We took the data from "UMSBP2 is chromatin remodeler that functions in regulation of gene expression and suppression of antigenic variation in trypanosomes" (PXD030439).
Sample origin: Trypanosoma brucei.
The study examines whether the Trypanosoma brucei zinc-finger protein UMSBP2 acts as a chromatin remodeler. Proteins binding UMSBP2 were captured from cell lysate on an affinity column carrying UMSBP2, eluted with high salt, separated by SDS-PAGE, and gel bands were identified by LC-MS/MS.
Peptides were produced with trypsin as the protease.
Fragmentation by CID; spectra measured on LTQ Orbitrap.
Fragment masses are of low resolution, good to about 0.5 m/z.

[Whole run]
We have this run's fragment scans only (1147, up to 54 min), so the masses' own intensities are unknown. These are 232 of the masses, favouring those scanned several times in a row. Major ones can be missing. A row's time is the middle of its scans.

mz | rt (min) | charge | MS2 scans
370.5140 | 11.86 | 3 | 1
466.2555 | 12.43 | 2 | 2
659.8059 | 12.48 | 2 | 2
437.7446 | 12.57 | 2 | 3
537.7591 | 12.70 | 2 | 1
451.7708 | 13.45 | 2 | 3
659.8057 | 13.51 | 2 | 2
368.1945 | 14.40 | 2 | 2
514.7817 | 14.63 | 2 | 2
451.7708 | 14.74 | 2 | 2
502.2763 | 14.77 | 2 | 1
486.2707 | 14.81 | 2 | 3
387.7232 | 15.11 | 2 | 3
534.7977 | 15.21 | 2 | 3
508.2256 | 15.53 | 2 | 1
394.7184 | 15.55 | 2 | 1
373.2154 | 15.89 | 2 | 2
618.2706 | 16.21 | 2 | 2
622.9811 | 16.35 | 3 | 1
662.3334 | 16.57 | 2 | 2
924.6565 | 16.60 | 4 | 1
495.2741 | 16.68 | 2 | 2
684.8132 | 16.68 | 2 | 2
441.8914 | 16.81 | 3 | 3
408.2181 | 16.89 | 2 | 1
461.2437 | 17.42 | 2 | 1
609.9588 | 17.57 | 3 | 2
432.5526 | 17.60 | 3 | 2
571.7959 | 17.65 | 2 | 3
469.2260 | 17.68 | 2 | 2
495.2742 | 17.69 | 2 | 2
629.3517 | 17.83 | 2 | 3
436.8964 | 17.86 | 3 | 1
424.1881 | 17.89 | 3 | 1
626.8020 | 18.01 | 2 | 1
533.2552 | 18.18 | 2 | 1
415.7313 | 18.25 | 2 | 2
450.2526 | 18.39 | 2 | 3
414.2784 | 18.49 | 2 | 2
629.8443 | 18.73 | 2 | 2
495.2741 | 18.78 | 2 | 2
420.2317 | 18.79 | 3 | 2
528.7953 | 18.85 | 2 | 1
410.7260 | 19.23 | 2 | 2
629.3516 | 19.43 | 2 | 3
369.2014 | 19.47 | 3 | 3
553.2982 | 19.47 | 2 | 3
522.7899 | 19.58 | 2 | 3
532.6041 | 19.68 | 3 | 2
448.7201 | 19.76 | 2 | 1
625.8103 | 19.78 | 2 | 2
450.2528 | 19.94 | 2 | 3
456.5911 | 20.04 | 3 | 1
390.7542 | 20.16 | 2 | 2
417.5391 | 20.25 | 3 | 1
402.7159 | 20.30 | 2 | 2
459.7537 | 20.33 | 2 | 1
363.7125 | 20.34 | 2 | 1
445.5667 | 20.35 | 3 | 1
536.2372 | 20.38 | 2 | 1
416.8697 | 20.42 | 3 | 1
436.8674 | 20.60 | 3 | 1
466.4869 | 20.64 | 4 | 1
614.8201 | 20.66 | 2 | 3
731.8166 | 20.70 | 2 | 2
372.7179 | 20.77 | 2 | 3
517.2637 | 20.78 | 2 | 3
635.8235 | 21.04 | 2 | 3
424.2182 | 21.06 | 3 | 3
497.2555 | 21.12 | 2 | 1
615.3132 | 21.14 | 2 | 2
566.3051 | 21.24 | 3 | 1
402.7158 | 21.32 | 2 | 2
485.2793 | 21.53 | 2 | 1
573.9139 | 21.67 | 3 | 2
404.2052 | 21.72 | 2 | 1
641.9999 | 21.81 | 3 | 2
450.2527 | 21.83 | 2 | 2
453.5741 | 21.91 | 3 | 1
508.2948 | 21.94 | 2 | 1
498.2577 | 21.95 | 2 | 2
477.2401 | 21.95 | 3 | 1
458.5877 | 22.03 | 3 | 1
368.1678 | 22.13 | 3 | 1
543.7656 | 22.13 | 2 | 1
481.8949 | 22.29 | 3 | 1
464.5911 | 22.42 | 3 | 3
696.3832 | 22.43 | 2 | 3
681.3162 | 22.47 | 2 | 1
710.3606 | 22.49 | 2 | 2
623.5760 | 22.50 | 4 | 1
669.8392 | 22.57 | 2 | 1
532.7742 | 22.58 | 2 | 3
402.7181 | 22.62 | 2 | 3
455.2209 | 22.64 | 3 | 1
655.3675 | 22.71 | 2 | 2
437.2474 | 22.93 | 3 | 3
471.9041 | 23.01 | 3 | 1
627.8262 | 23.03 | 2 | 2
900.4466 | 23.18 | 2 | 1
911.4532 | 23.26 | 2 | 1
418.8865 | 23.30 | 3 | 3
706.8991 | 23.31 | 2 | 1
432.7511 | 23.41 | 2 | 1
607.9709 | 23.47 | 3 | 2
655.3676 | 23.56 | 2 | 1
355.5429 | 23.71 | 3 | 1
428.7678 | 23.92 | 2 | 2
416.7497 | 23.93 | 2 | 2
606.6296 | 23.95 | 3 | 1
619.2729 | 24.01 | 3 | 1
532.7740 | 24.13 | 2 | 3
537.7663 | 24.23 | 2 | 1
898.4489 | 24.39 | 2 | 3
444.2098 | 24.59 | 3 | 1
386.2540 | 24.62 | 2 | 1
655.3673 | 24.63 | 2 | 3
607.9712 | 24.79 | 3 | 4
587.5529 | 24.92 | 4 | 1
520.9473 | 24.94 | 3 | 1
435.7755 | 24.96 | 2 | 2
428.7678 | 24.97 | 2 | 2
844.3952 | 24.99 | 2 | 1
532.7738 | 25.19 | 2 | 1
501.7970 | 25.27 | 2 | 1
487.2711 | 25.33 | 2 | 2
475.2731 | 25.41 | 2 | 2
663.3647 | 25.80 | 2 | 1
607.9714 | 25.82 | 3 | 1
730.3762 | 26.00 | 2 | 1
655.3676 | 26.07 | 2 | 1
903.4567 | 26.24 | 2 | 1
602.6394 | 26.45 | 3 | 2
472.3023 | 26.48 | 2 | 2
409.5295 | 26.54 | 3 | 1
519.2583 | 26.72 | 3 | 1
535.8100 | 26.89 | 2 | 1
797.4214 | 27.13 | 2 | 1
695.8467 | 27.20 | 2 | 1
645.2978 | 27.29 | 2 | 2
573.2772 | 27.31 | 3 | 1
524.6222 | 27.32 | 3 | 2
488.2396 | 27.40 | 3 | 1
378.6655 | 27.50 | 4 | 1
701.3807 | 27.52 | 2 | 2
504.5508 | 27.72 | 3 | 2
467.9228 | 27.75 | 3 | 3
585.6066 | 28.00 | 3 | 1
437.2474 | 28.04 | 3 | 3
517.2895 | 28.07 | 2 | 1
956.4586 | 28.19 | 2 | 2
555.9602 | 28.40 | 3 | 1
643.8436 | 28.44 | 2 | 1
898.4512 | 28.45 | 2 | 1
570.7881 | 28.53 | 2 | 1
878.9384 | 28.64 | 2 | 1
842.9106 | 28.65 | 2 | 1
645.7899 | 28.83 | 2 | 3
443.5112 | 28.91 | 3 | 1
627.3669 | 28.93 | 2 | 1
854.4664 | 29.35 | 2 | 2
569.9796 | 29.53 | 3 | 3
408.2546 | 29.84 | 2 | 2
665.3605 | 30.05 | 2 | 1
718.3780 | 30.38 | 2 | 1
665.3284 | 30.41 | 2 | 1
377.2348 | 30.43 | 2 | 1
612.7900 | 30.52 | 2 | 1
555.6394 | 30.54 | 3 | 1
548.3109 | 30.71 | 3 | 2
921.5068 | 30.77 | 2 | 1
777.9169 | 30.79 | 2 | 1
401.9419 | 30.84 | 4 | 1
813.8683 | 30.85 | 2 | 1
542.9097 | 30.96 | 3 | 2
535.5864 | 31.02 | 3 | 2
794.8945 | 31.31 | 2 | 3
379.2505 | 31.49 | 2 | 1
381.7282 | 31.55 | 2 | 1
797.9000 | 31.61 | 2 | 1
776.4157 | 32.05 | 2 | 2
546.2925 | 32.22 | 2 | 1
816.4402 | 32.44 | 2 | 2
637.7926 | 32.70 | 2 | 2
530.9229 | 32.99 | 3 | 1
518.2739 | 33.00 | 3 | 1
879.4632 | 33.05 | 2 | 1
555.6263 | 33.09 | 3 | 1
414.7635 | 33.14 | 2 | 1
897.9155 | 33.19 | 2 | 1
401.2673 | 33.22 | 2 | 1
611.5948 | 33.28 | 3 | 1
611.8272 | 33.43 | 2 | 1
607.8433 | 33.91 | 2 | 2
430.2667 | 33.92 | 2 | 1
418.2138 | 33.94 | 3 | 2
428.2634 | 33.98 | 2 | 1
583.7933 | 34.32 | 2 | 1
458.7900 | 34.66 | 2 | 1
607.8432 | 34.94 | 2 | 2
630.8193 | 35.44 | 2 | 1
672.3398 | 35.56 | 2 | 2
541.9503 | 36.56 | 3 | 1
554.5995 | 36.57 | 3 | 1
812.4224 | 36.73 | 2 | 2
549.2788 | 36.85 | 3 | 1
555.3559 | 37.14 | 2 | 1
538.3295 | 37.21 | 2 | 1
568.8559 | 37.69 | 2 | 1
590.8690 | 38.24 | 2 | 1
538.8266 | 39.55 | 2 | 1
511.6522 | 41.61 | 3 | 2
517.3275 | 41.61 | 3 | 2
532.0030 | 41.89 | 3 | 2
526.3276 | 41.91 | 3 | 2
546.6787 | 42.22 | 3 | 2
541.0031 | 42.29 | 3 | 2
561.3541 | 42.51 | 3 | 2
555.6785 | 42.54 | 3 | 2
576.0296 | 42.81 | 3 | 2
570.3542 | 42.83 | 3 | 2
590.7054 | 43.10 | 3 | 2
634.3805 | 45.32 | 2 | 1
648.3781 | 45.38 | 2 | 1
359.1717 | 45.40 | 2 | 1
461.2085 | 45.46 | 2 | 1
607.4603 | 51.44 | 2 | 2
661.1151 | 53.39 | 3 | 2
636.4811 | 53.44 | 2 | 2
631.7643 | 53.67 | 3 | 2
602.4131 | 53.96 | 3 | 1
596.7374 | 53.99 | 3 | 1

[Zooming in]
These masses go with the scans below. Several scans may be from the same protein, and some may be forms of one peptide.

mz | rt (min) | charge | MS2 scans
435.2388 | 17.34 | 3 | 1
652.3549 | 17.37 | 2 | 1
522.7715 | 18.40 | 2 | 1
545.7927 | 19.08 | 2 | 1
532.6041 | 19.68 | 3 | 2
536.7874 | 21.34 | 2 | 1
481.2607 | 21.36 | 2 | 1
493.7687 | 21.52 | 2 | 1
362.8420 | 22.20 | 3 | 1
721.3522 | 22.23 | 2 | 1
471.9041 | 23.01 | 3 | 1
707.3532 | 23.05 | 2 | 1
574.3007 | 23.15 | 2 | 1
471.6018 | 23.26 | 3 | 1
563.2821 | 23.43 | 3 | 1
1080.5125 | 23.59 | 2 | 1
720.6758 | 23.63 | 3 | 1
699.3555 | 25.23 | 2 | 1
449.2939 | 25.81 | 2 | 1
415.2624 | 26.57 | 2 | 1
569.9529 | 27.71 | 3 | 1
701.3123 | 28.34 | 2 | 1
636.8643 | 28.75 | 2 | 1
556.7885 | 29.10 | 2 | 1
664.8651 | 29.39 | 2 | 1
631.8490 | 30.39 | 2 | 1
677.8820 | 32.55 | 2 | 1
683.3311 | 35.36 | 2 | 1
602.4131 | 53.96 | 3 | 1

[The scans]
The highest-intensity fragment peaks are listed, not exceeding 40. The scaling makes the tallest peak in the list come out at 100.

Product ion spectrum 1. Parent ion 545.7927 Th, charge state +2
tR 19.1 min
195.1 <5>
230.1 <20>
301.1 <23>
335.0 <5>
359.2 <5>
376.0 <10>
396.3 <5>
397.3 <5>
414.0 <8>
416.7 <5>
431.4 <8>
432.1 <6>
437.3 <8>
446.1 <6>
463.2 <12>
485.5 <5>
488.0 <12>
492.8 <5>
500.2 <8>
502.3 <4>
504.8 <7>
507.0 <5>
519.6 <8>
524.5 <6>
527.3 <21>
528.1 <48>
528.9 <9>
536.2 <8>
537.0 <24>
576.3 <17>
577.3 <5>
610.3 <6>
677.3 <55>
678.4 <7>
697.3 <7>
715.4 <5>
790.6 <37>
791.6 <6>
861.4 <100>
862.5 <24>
Candidate: TQAITISNDK
ID confidence: 99%
Alternative assignments: none found
Assigned peaks:
230.1: b2
301.1: b3
359.2: y3-NH3
376.0: y3
396.3: b4-H2O
414.0: b4
431.4: y8++
446.1: y4-NH3
463.2: y4
537.0: parent-H2O++
576.3: y5
577.3: y5 isotope
610.3: b6-H2O
677.3: y6
678.4: y6 isotope
697.3: b7-H2O
715.4: b7
790.6: y7
791.6: y7 isotope
861.4: y8
862.5: y8 isotope

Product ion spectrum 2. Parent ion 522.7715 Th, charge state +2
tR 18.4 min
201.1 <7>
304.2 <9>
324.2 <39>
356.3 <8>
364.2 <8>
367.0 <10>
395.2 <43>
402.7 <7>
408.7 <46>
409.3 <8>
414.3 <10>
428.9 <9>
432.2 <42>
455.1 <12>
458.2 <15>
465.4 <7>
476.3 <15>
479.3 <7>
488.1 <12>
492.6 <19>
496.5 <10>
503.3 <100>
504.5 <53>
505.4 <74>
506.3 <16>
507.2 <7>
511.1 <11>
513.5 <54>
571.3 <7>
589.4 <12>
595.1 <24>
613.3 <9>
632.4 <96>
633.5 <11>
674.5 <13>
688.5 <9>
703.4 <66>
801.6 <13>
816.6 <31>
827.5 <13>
Candidate: EVLAEAQER
ID confidence: 99%
Alternative assignments: none found
Assigned peaks:
201.1: a2
304.2: y2
324.2: b3-H2O
408.7: y7++
414.3: y3-H2O
432.2: y3
503.3: y4
513.5: parent-H2O++
613.3: b6
632.4: y5
633.5: y5 isotope
703.4: y6
816.6: y7

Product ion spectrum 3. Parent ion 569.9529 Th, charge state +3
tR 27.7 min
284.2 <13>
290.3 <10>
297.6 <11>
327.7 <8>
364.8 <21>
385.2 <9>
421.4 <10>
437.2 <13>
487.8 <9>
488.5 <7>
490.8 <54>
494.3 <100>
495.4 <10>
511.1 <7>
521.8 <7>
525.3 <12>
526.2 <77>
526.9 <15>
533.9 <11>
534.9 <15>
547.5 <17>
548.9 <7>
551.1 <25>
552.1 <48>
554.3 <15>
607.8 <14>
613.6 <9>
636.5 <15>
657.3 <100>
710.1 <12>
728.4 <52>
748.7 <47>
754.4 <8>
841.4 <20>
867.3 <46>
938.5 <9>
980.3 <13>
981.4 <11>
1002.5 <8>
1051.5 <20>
Candidate: IVNEPTAAAIAYGM[+15.9949]DR
ID confidence: 99%
Alternative assignments: none found
Assigned peaks:
290.3: y2
327.7: b6++
364.8: y6++
421.4: y7++
437.2: y3
490.8: b10++
494.3: y4
495.4: y4 isotope
525.3: a5
526.2: b11++
607.8: b12++
636.5: b13++ or b6-H2O
657.3: y5
710.1: b14++
728.4: y6
748.7: y14++
841.4: y7
867.3: b9
1051.5: b11

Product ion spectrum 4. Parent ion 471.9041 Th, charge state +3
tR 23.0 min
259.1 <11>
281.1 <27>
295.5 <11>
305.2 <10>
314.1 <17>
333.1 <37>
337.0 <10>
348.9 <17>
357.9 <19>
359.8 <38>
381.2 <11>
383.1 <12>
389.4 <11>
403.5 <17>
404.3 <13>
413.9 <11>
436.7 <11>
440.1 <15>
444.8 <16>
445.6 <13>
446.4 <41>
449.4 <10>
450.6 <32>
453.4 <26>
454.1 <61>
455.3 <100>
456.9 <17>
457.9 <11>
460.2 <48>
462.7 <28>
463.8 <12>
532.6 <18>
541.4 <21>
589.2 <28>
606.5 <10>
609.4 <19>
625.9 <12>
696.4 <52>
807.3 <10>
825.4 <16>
Candidate: M[+15.9949]KEIAESYLGEK
ID confidence: 90%
Alternative assignments: none found
Assigned peaks:
259.1: b2-NH3 or y2-NH3
305.2: y5++
333.1: y3
348.9: y6++
359.8: b6++
403.5: b7++
446.4: y4
541.4: b9++
589.2: b5
609.4: y5
696.4: y6
825.4: y7

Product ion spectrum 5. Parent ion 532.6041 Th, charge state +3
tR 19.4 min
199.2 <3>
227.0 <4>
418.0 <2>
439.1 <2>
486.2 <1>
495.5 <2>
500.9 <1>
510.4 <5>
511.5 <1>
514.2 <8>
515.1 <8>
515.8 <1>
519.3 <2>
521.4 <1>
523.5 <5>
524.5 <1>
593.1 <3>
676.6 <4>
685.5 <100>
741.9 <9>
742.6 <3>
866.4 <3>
Candidate: IIGQTEDENKSFSK
ID confidence: 60%
Alternative assignments: something unlisted 40%
Assigned peaks:
199.2: a2
227.0: b2
593.1: y10++
676.6: y12-H2O++
685.5: y12++
741.9: y13++

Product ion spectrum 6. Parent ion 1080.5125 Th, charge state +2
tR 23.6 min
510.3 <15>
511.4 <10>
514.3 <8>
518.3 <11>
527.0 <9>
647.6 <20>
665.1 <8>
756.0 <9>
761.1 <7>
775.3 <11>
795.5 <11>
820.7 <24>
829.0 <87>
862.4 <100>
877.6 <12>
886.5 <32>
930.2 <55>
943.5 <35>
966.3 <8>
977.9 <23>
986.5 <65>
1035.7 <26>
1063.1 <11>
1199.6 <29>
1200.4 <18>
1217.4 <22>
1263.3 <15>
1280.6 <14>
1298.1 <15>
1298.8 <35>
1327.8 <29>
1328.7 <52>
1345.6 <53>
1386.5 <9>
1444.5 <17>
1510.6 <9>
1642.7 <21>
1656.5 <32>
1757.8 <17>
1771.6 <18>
Candidate: STLSDPDVQQNISQEDQQK
ID confidence: 99%
Alternative assignments: none found
Assigned peaks:
518.3: y4
665.1: y11-NH3++
775.3: y6
829.0: y14++
862.4: y7
877.6: y15-H2O++
886.5: y15++
930.2: y16++
943.5: b9
986.5: y17++
1199.6: y10-H2O
1217.4: y10
1280.6: b12-H2O
1298.8: b12
1345.6: y11
1444.5: y12
1642.7: b15
1656.5: y14
1757.8: b16
1771.6: y15

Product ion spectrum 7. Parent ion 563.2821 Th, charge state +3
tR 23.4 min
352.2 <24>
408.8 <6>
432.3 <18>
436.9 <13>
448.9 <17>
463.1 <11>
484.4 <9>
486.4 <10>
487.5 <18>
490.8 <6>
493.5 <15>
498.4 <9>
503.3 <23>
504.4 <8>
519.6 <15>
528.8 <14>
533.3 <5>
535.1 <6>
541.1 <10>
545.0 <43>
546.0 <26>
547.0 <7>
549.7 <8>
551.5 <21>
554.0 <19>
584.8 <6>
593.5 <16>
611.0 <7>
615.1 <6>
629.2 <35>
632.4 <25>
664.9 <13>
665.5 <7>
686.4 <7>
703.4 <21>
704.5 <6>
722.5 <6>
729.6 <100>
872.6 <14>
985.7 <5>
Compared with scan 2, the neutral mass is about 643.30 Da heavier. Recurring here: scan 2's y3, y4, y5, y6 and y7++.
Candidate: TEEAGREVLAEAQER
ID confidence: 99%
Alternative assignments: none found
Assigned peaks:
352.2: y6++
408.8: y7++
432.3: y3
436.9: b8++
484.4: b9-H2O++
493.5: b9++
503.3: y4
504.4: y4 isotope
528.8: b10++
593.5: b11++
629.2: b12++ or y11++
632.4: y5
664.9: y12++
686.4: y6-NH3
703.4: y6
704.5: y6 isotope
729.6: y13++
985.7: b9

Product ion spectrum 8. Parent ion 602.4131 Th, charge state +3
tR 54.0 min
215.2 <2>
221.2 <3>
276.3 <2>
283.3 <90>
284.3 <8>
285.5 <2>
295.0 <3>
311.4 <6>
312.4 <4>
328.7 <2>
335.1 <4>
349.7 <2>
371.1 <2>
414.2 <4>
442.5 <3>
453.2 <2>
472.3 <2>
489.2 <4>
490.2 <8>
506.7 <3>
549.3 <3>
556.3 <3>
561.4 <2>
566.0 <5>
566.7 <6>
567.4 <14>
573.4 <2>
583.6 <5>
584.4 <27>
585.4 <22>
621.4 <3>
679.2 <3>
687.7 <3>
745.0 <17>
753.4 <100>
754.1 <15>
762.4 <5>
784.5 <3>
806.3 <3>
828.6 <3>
Candidate: no reliable match

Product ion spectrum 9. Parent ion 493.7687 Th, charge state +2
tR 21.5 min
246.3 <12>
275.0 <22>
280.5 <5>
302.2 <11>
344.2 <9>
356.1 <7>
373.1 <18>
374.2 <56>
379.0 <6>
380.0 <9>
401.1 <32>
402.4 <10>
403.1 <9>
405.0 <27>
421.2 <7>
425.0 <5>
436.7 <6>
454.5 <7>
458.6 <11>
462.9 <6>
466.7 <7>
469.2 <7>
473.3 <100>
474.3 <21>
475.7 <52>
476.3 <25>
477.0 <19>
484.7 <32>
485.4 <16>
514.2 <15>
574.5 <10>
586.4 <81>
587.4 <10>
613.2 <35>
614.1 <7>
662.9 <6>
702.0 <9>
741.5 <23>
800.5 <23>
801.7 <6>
Candidate: GEDVLVQAR
ID confidence: 99%
Alternative assignments: none found
Assigned peaks:
246.3: y2
302.2: b3
356.1: y3-H2O
374.2: y3
401.1: b4 or y7++
473.3: y4
474.3: y4 isotope
484.7: parent-H2O++
514.2: b5
586.4: y5
587.4: y5 isotope
613.2: b6
614.1: b6 isotope
741.5: b7
800.5: y7

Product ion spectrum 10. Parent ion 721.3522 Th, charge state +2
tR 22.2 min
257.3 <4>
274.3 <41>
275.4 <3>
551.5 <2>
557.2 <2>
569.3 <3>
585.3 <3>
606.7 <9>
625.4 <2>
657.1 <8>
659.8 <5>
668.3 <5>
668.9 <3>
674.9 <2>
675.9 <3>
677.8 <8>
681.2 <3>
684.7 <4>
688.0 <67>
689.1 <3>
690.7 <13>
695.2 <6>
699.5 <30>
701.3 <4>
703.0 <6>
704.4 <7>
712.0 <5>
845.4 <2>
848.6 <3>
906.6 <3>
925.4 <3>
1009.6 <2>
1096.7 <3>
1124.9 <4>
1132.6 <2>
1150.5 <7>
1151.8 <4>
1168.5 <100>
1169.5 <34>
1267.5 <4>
Candidate: not identified

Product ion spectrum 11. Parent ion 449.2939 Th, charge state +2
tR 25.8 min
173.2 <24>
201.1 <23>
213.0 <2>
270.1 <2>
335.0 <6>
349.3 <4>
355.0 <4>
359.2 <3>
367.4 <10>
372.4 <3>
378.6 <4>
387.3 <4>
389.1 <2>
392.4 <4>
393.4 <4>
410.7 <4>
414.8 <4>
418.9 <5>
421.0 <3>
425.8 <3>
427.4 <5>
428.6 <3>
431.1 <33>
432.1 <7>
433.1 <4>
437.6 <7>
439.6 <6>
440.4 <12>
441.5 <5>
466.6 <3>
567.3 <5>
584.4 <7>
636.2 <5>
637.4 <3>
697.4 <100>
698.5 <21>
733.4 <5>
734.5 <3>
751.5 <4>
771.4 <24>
Candidate: TVLQPVLK
ID confidence: 65%
Alternative assignments: something unlisted 35%
Assigned peaks:
173.2: a2
201.1: b2
359.2: y3
440.4: parent-H2O++
567.3: y5-NH3
584.4: y5
697.4: y6
698.5: y6 isotope
733.4: b7-H2O
751.5: b7

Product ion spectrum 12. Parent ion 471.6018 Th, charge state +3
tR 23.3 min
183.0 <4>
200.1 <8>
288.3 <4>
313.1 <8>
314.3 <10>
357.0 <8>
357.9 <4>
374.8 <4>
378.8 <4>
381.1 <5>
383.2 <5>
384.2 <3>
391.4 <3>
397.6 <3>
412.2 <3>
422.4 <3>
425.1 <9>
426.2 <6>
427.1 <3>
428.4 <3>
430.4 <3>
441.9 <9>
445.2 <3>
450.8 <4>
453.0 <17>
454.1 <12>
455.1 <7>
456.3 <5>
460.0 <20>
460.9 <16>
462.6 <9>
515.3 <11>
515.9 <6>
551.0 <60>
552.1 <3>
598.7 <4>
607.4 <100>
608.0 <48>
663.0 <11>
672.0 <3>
Candidate: AQLAAVEKANEIR
ID confidence: 99%
Alternative assignments: none found
Assigned peaks:
183.0: b2-NH3
200.1: b2
288.3: y2
313.1: b3
430.4: y7++
441.9: b9++
515.3: y9++
551.0: y10++
607.4: y11++

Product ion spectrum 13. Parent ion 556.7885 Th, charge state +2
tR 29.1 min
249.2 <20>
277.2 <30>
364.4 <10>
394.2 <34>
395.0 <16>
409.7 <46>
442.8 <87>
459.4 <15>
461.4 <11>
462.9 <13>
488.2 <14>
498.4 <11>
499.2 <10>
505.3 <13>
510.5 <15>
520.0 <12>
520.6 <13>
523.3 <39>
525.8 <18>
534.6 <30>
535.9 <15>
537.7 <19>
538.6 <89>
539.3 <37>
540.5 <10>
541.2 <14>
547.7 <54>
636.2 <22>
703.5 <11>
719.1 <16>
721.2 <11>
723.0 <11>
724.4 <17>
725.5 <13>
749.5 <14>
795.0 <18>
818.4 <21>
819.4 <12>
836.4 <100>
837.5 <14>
Candidate: LYSLLESC[+57.0215]K
ID confidence: 99%
Alternative assignments: none found
Assigned peaks:
249.2: a2
277.2: b2
394.2: y3
523.3: y4
547.7: parent-H2O++
636.2: y5
749.5: y6
818.4: y7-H2O
836.4: y7
837.5: y7 isotope

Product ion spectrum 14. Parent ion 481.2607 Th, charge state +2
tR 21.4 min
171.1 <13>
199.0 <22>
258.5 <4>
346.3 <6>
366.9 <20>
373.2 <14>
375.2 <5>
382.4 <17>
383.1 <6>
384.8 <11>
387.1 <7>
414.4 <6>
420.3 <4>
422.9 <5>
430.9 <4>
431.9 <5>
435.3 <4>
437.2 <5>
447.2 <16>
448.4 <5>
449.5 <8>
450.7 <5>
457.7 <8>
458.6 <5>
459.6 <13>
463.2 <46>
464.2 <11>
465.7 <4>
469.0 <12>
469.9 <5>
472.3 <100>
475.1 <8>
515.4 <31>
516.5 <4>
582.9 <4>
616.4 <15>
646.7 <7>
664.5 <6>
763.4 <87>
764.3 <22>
Candidate: VVFTPENR
ID confidence: 70%
Alternative assignments: something unlisted 30%
Assigned peaks:
171.1: a2
199.0: b2
346.3: b3
373.2: y6-H2O++
382.4: y6++
431.9: y7++
447.2: b4
448.4: b4 isotope
472.3: parent-H2O++
515.4: y4
516.5: y4 isotope
616.4: y5
763.4: y6
764.3: y6 isotope

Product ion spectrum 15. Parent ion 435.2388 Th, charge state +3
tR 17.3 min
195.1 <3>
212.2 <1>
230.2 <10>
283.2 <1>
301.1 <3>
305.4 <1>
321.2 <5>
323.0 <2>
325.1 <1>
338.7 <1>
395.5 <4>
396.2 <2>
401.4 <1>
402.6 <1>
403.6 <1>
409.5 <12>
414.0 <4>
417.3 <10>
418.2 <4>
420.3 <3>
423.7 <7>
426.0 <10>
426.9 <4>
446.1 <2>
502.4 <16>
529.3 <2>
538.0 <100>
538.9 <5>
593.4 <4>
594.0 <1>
Compared with scan 1, the neutral mass is about 213.12 Da heavier. The peaks in common include scan 1's b2, b3 and b4. Moved by the same mass, divided by the ion's charge: scan 1's y8++ to 538.0 (y10++ here).
Candidate: TQAITISNDKGR
ID confidence: 90%
Alternative assignments: none found
Assigned peaks:
230.2: b2
301.1: b3
414.0: b4
502.4: y9++
538.0: y10++

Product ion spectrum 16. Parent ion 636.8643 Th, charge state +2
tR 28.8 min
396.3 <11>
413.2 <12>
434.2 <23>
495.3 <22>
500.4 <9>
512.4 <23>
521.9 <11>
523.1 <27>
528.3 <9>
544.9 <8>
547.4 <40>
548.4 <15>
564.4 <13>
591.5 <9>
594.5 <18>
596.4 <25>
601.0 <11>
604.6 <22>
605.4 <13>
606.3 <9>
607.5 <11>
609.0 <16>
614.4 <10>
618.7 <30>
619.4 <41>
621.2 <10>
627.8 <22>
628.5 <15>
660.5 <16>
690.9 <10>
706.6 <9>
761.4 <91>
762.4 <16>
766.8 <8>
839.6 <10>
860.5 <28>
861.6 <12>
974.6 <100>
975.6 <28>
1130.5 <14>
Candidate: AAGVNVTLIDATK
ID confidence: 99%
Alternative assignments: none found
Assigned peaks:
396.3: b5-NH3
413.2: b5
434.2: y4
495.3: b6-NH3
512.4: b6
547.4: y5
548.4: y5 isotope
596.4: b7-NH3
627.8: parent-H2O++
660.5: y6
761.4: y7
762.4: y7 isotope
839.6: b9
860.5: y8
861.6: y8 isotope
974.6: y9
975.6: y9 isotope

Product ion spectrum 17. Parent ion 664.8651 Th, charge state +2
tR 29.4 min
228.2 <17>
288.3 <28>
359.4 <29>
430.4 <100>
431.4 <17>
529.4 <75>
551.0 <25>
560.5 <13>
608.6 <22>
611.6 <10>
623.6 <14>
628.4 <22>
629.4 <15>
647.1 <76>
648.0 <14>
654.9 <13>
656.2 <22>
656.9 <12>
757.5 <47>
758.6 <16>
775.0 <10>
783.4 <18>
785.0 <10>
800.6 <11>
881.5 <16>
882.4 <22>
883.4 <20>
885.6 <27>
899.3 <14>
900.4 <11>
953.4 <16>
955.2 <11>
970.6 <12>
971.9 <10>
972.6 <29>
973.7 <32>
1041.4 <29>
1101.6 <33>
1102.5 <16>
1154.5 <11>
Candidate: LNESQEVVAALR
ID confidence: 99%
Alternative assignments: none found
Assigned peaks:
228.2: b2
288.3: y2
359.4: y3
430.4: y4
431.4: y4 isotope
529.4: y5
608.6: y11++
628.4: y6
656.2: parent-H2O++
757.5: y7
758.6: y7 isotope
783.4: b7-NH3
800.6: b7
881.5: b8-H2O
882.4: b8-NH3
885.6: y8
953.4: b9-NH3
970.6: b9
972.6: y9
1101.6: y10
1102.5: y10 isotope

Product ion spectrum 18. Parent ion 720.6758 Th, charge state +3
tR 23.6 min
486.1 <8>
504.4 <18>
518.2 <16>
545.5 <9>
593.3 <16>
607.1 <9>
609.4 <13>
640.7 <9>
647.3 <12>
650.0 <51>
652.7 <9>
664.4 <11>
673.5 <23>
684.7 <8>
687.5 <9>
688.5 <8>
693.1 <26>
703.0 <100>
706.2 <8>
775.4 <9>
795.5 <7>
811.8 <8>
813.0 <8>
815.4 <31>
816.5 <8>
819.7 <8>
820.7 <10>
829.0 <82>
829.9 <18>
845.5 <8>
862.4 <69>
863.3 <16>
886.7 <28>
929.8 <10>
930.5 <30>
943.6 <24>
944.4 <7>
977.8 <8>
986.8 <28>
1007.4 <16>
The same neutral mass as scan 6, in a different charge state and at about the same time. The peaks in common include scan 6's y4, y6, y7, y14++, y15++, y16++ and y17++.
Candidate: STLSDPDVQQNISQEDQQK
ID confidence: 99%
Alternative assignments: none found
Assigned peaks:
486.1: b5-H2O
504.4: b5
518.2: y4
545.5: y9++
593.3: b11++
609.4: y10++
647.3: y5
650.0: b12++
673.5: y11++
775.4: y6
815.4: b8
816.5: b8 isotope
829.0: y14++
845.5: y7-NH3
862.4: y7
863.3: y7 isotope
886.7: y15++
929.8: y16++
943.6: b9 or b17++
986.8: y17++
1007.4: b18++

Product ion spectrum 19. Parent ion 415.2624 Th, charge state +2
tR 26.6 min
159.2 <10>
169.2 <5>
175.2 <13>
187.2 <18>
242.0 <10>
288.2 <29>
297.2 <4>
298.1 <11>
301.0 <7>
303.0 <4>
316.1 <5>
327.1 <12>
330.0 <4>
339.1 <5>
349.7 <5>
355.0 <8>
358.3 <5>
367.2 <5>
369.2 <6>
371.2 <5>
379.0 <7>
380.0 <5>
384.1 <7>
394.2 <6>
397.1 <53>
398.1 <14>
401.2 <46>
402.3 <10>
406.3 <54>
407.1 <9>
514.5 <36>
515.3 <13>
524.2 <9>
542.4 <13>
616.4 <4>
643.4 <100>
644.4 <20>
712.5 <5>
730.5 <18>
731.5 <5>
Candidate: VSELLIR
ID confidence: 99%
Alternative assignments: none found
Assigned peaks:
159.2: a2
169.2: b2-H2O
175.2: y1
187.2: b2
288.2: y2 or a3
298.1: b3-H2O
316.1: b3
401.2: y3
402.3: y3 isotope
406.3: parent-H2O++
514.5: y4
515.3: y4 isotope
542.4: b5
643.4: y5
644.4: y5 isotope
712.5: y6-H2O
730.5: y6
731.5: y6 isotope

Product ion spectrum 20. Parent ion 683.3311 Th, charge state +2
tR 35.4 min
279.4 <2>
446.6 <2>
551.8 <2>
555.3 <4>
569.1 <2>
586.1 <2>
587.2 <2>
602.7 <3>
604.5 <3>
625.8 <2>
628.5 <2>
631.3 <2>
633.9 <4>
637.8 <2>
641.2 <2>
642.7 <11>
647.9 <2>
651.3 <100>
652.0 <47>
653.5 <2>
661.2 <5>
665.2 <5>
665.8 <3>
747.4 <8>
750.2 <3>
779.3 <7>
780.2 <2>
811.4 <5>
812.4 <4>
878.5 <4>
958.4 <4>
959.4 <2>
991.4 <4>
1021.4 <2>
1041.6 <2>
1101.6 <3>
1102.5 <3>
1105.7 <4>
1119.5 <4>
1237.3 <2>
Candidate: no peptide assigned

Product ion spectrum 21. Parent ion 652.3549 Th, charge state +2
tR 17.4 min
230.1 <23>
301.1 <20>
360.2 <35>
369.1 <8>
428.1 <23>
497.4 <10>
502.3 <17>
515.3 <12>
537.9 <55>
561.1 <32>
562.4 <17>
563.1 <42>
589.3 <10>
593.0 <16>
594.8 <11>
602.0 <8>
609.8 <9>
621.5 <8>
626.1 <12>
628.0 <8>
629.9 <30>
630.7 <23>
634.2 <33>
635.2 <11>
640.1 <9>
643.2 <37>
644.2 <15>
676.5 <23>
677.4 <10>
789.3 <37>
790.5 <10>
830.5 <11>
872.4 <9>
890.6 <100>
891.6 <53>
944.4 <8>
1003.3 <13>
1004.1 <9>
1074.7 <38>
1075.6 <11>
Same neutral mass as scan 15, in a different charge state and at about the same time. Shared peaks include scan 15's b2, b3, y9++ and y10++.
Candidate: TQAITISNDKGR
ID confidence: 99%
Alternative assignments: none found
Assigned peaks:
230.1: b2
301.1: b3
360.2: y3
497.4: b5-H2O
502.3: y9++
515.3: b5
537.9: y10++
589.3: y5
593.0: y11-H2O++
602.0: y11++
643.2: parent-H2O++
676.5: y6
677.4: y6 isotope
789.3: y7
790.5: y7 isotope
872.4: y8-H2O
890.6: y8
891.6: y8 isotope
944.4: b9
1003.3: y9
1074.7: y10
1075.6: y10 isotope

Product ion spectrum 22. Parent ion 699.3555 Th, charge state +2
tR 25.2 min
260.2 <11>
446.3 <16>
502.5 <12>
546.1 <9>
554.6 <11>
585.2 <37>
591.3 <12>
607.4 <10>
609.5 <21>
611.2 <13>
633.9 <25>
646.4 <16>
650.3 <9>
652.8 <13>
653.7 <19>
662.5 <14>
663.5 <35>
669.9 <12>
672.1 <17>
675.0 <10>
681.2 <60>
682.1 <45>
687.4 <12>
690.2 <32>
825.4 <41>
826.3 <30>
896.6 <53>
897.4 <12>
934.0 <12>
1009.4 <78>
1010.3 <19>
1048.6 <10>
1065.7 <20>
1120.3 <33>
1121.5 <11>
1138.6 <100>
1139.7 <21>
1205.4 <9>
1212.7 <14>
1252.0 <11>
Relative to scan 4, the neutral mass is about 15.99 Da lighter. Recurring here: scan 4's y4, y5 and y7.
Candidate: MKEIAESYLGEK
ID confidence: 99%
Alternative assignments: none found
Assigned peaks:
260.2: b2
446.3: y4
502.5: b4
591.3: y5-H2O
609.5: y5
633.9: y11++
690.2: parent-H2O++
825.4: y7
896.6: y8
1009.4: y9
1010.3: y9 isotope
1048.6: b9-NH3
1065.7: b9
1138.6: y10
1139.7: y10 isotope

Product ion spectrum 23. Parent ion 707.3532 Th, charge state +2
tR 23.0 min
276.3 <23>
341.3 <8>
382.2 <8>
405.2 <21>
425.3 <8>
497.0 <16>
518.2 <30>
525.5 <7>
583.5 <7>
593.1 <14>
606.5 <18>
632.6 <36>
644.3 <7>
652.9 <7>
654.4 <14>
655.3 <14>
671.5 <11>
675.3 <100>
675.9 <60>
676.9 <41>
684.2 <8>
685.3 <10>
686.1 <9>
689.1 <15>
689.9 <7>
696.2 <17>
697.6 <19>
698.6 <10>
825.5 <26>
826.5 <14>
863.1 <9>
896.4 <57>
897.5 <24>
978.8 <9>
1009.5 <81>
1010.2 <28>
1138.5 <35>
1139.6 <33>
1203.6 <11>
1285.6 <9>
Compared with scan 22, the neutral mass is about 16.00 Da heavier. Shared peaks include scan 22's y7, y8, y9 and y10. Shifted by that mass: scan 22's b4 to 518.2.
Candidate: M[+15.9949]KEIAESYLGEK
ID confidence: 99%
Alternative assignments: none found
Assigned peaks:
276.3: y2 or b2
405.2: b3
518.2: b4
696.2: y6
825.5: y7
826.5: y7 isotope
896.4: y8
897.5: y8 isotope
1009.5: y9
1138.5: y10

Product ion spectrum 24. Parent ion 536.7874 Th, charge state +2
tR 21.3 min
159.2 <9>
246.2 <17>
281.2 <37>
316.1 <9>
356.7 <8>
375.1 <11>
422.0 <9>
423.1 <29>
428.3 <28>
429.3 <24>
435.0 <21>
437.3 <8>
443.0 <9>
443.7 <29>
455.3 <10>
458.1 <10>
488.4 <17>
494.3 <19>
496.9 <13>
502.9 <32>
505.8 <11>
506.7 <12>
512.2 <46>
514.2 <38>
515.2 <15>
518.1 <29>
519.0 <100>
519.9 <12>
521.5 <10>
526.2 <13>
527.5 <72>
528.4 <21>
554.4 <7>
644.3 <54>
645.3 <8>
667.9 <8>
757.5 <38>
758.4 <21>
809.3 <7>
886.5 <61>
Candidate: SVELTPAEAR
ID confidence: 99%
Alternative assignments: none found
Assigned peaks:
159.2: a2
246.2: y2
316.1: b3
428.3: y4-H2O
443.7: y8++
527.5: parent-H2O++
644.3: y6
645.3: y6 isotope
757.5: y7
758.4: y7 isotope
886.5: y8

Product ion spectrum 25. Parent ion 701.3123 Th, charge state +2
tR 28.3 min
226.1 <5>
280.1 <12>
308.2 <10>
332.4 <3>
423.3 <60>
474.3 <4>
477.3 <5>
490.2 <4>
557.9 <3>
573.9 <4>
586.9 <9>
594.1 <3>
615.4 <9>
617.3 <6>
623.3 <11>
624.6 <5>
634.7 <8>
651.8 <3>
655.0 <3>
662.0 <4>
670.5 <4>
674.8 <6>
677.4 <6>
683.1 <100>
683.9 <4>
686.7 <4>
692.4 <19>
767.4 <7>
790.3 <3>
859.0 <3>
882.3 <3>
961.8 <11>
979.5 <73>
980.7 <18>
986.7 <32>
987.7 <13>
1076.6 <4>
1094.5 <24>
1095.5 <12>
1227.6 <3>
Candidate: C[+57.0215]FDPDGSFTTVR
ID confidence: 99%
Alternative assignments: none found
Assigned peaks:
280.1: a2
308.2: b2
423.3: b3
490.2: y9++
617.3: b5-H2O
623.3: y5
767.4: y7
882.3: y8
979.5: y9
980.7: y9 isotope
1076.6: y10-H2O
1094.5: y10
1095.5: y10 isotope
1227.6: b11

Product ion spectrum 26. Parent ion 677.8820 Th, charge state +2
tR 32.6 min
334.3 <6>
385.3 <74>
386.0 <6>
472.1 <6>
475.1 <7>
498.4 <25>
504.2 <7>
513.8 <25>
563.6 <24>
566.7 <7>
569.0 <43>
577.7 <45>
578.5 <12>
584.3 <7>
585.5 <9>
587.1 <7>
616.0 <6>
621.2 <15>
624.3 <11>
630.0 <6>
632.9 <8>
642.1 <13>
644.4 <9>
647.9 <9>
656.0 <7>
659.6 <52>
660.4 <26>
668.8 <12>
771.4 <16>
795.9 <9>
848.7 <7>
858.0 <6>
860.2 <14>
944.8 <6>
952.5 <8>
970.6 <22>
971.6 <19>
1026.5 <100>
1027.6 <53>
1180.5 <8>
Candidate: SLQPASC[+57.0215]ILPIR
ID confidence: 99%
Alternative assignments: none found
Assigned peaks:
385.3: y3
498.4: y4
513.8: y9++
569.0: y10-H2O++
577.7: y10++
584.3: b6
668.8: parent-H2O++
771.4: y6
952.5: b9-H2O
970.6: b9
1026.5: y9
1027.6: y9 isotope
1180.5: b11

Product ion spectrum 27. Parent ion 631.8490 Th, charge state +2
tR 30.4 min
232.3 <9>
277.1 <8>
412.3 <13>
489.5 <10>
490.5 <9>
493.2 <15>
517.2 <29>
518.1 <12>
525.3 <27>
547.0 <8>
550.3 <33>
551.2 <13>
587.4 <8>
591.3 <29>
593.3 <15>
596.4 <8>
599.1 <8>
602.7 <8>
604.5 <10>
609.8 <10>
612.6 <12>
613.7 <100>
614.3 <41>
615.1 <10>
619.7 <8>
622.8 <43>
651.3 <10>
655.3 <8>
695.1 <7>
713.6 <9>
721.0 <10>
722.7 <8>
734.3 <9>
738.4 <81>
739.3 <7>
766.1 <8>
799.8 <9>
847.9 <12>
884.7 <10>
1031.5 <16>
Candidate: AVQLLSTGNFGR
ID confidence: 99%
Alternative assignments: none found
Assigned peaks:
232.3: y2
412.3: b4
493.2: y4
525.3: b5
547.0: y10++
550.3: y5
551.2: y5 isotope
587.4: y11-H2O++
596.4: y11++
622.8: parent-H2O++
651.3: y6
738.4: y7
739.3: y7 isotope
1031.5: b10

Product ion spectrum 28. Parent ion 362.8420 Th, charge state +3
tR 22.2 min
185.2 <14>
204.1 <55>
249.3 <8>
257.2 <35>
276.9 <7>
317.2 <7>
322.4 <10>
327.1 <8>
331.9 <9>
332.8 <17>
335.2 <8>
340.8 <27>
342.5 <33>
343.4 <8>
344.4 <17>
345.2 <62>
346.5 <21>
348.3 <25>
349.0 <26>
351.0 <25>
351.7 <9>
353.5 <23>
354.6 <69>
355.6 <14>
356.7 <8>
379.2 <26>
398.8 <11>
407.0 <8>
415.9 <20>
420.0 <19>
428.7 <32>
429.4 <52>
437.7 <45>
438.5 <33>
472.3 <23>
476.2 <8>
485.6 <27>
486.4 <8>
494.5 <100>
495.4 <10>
Candidate: unassigned

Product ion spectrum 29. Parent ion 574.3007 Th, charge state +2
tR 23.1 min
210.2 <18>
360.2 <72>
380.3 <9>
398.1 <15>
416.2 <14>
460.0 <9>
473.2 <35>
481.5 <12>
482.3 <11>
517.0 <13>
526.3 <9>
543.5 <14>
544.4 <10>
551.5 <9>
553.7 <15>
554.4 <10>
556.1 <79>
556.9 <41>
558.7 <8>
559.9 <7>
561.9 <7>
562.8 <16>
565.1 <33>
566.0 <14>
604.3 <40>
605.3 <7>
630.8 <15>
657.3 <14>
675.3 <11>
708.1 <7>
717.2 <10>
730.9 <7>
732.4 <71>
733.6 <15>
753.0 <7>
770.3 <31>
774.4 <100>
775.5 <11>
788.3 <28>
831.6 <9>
Candidate: GSATVQMLGQR
ID confidence: 99%
Alternative assignments: none found
Assigned peaks:
360.2: y3
416.2: b5
473.2: y4
526.3: b6-H2O
565.1: parent-H2O++
604.3: y5
605.3: y5 isotope
657.3: b7-H2O
675.3: b7
732.4: y6
733.6: y6 isotope
788.3: b8

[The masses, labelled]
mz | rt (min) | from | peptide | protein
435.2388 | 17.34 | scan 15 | TQAITISNDKGR | Tb07.29K4.620
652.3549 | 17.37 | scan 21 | TQAITISNDKGR | Tb07.29K4.620
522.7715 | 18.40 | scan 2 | EVLAEAQER | Histone chaperone RTT106/FACT complex subunit SPT16-like middle domain-containing protein (Q388G3)
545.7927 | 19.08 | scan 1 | TQAITISNDK | Tb07.29K4.620
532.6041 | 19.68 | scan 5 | IIGQTEDENKSFSK (uncertain) | PFRA, if the peptide is right
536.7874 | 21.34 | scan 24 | SVELTPAEAR | Tb08.30K1.530
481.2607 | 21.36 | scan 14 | VVFTPENR (uncertain) | 30M24.395, if the peptide is right
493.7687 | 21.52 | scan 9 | GEDVLVQAR | Tb05.45E22.770
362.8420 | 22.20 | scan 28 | unknown | -
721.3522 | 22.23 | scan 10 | unknown | -
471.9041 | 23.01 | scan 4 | M[+15.9949]KEIAESYLGEK | Tb07.29K4.620
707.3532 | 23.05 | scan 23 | M[+15.9949]KEIAESYLGEK | Tb07.29K4.620
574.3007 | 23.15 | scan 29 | GSATVQMLGQR | Tb05.45E22.770
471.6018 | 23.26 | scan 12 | AQLAAVEKANEIR | PFRA
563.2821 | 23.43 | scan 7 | TEEAGREVLAEAQER | Histone chaperone RTT106/FACT complex subunit SPT16-like middle domain-containing protein (Q388G3)
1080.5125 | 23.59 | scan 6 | STLSDPDVQQNISQEDQQK | Tb07.29K4.620
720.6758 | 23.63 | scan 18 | STLSDPDVQQNISQEDQQK | Tb07.29K4.620
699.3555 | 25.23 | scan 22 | MKEIAESYLGEK | Tb07.29K4.620
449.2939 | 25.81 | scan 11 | TVLQPVLK (uncertain) | Histone chaperone RTT106/FACT complex subunit SPT16-like middle domain-containing protein (Q388G3), if the peptide is right
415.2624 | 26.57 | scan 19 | VSELLIR | Histone chaperone RTT106/FACT complex subunit SPT16-like middle domain-containing protein (Q388G3)
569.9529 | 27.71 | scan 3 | IVNEPTAAAIAYGM[+15.9949]DR | Tb07.29K4.620
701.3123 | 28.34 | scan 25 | C[+57.0215]FDPDGSFTTVR | Tb03.30P12.70
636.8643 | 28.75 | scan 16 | AAGVNVTLIDATK | Tb07.43M14.550
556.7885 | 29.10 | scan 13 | LYSLLESC[+57.0215]K | Aminopeptidase P1, putative (Q57ZA2)
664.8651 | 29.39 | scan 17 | LNESQEVVAALR | Tb07.43M14.550
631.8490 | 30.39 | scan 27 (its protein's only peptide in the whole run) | AVQLLSTGNFGR | ATP-dependent RNA helicase (Q38C70) (rests on one peptide)
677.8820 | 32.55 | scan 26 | SLQPASC[+57.0215]ILPIR | Tb07.43M14.550
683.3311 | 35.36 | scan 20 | unknown | -
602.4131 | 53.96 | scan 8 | likely an ethoxylated polymer, one of a series with steps of C2H4O | -

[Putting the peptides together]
- Scans 1, 3, 4, 6, 15, 18, 21, 22 and 23: 5 peptides of Heat shock 70 kDa protein, putative (Tb07.29K4.620, Q57VR7). These scans cover residues 126-137, 171-186, 498-509 and 551-569 of its 639 residues.
- Scans 2, 7 and 19: 3 peptides of Histone chaperone RTT106/FACT complex subunit SPT16-like middle domain-containing protein (Tb10.61.2370, Q388G3). These scans cover residues 136-150 and 346-352 of its 555 residues. Scan 11 may belong here too.
- Scans 9 and 29: 2 peptides of RNA helicase (Tb05.45E22.770, Q57Z07). These scans cover residues 82-90 and 496-506 of its 632 residues.
- Scans 16, 17 and 26: 3 peptides of GMP synthase (glutamine-hydrolyzing) (Tb07.43M14.550, Q57V01). These scans cover residues 263-287 and 472-483 of its 658 residues.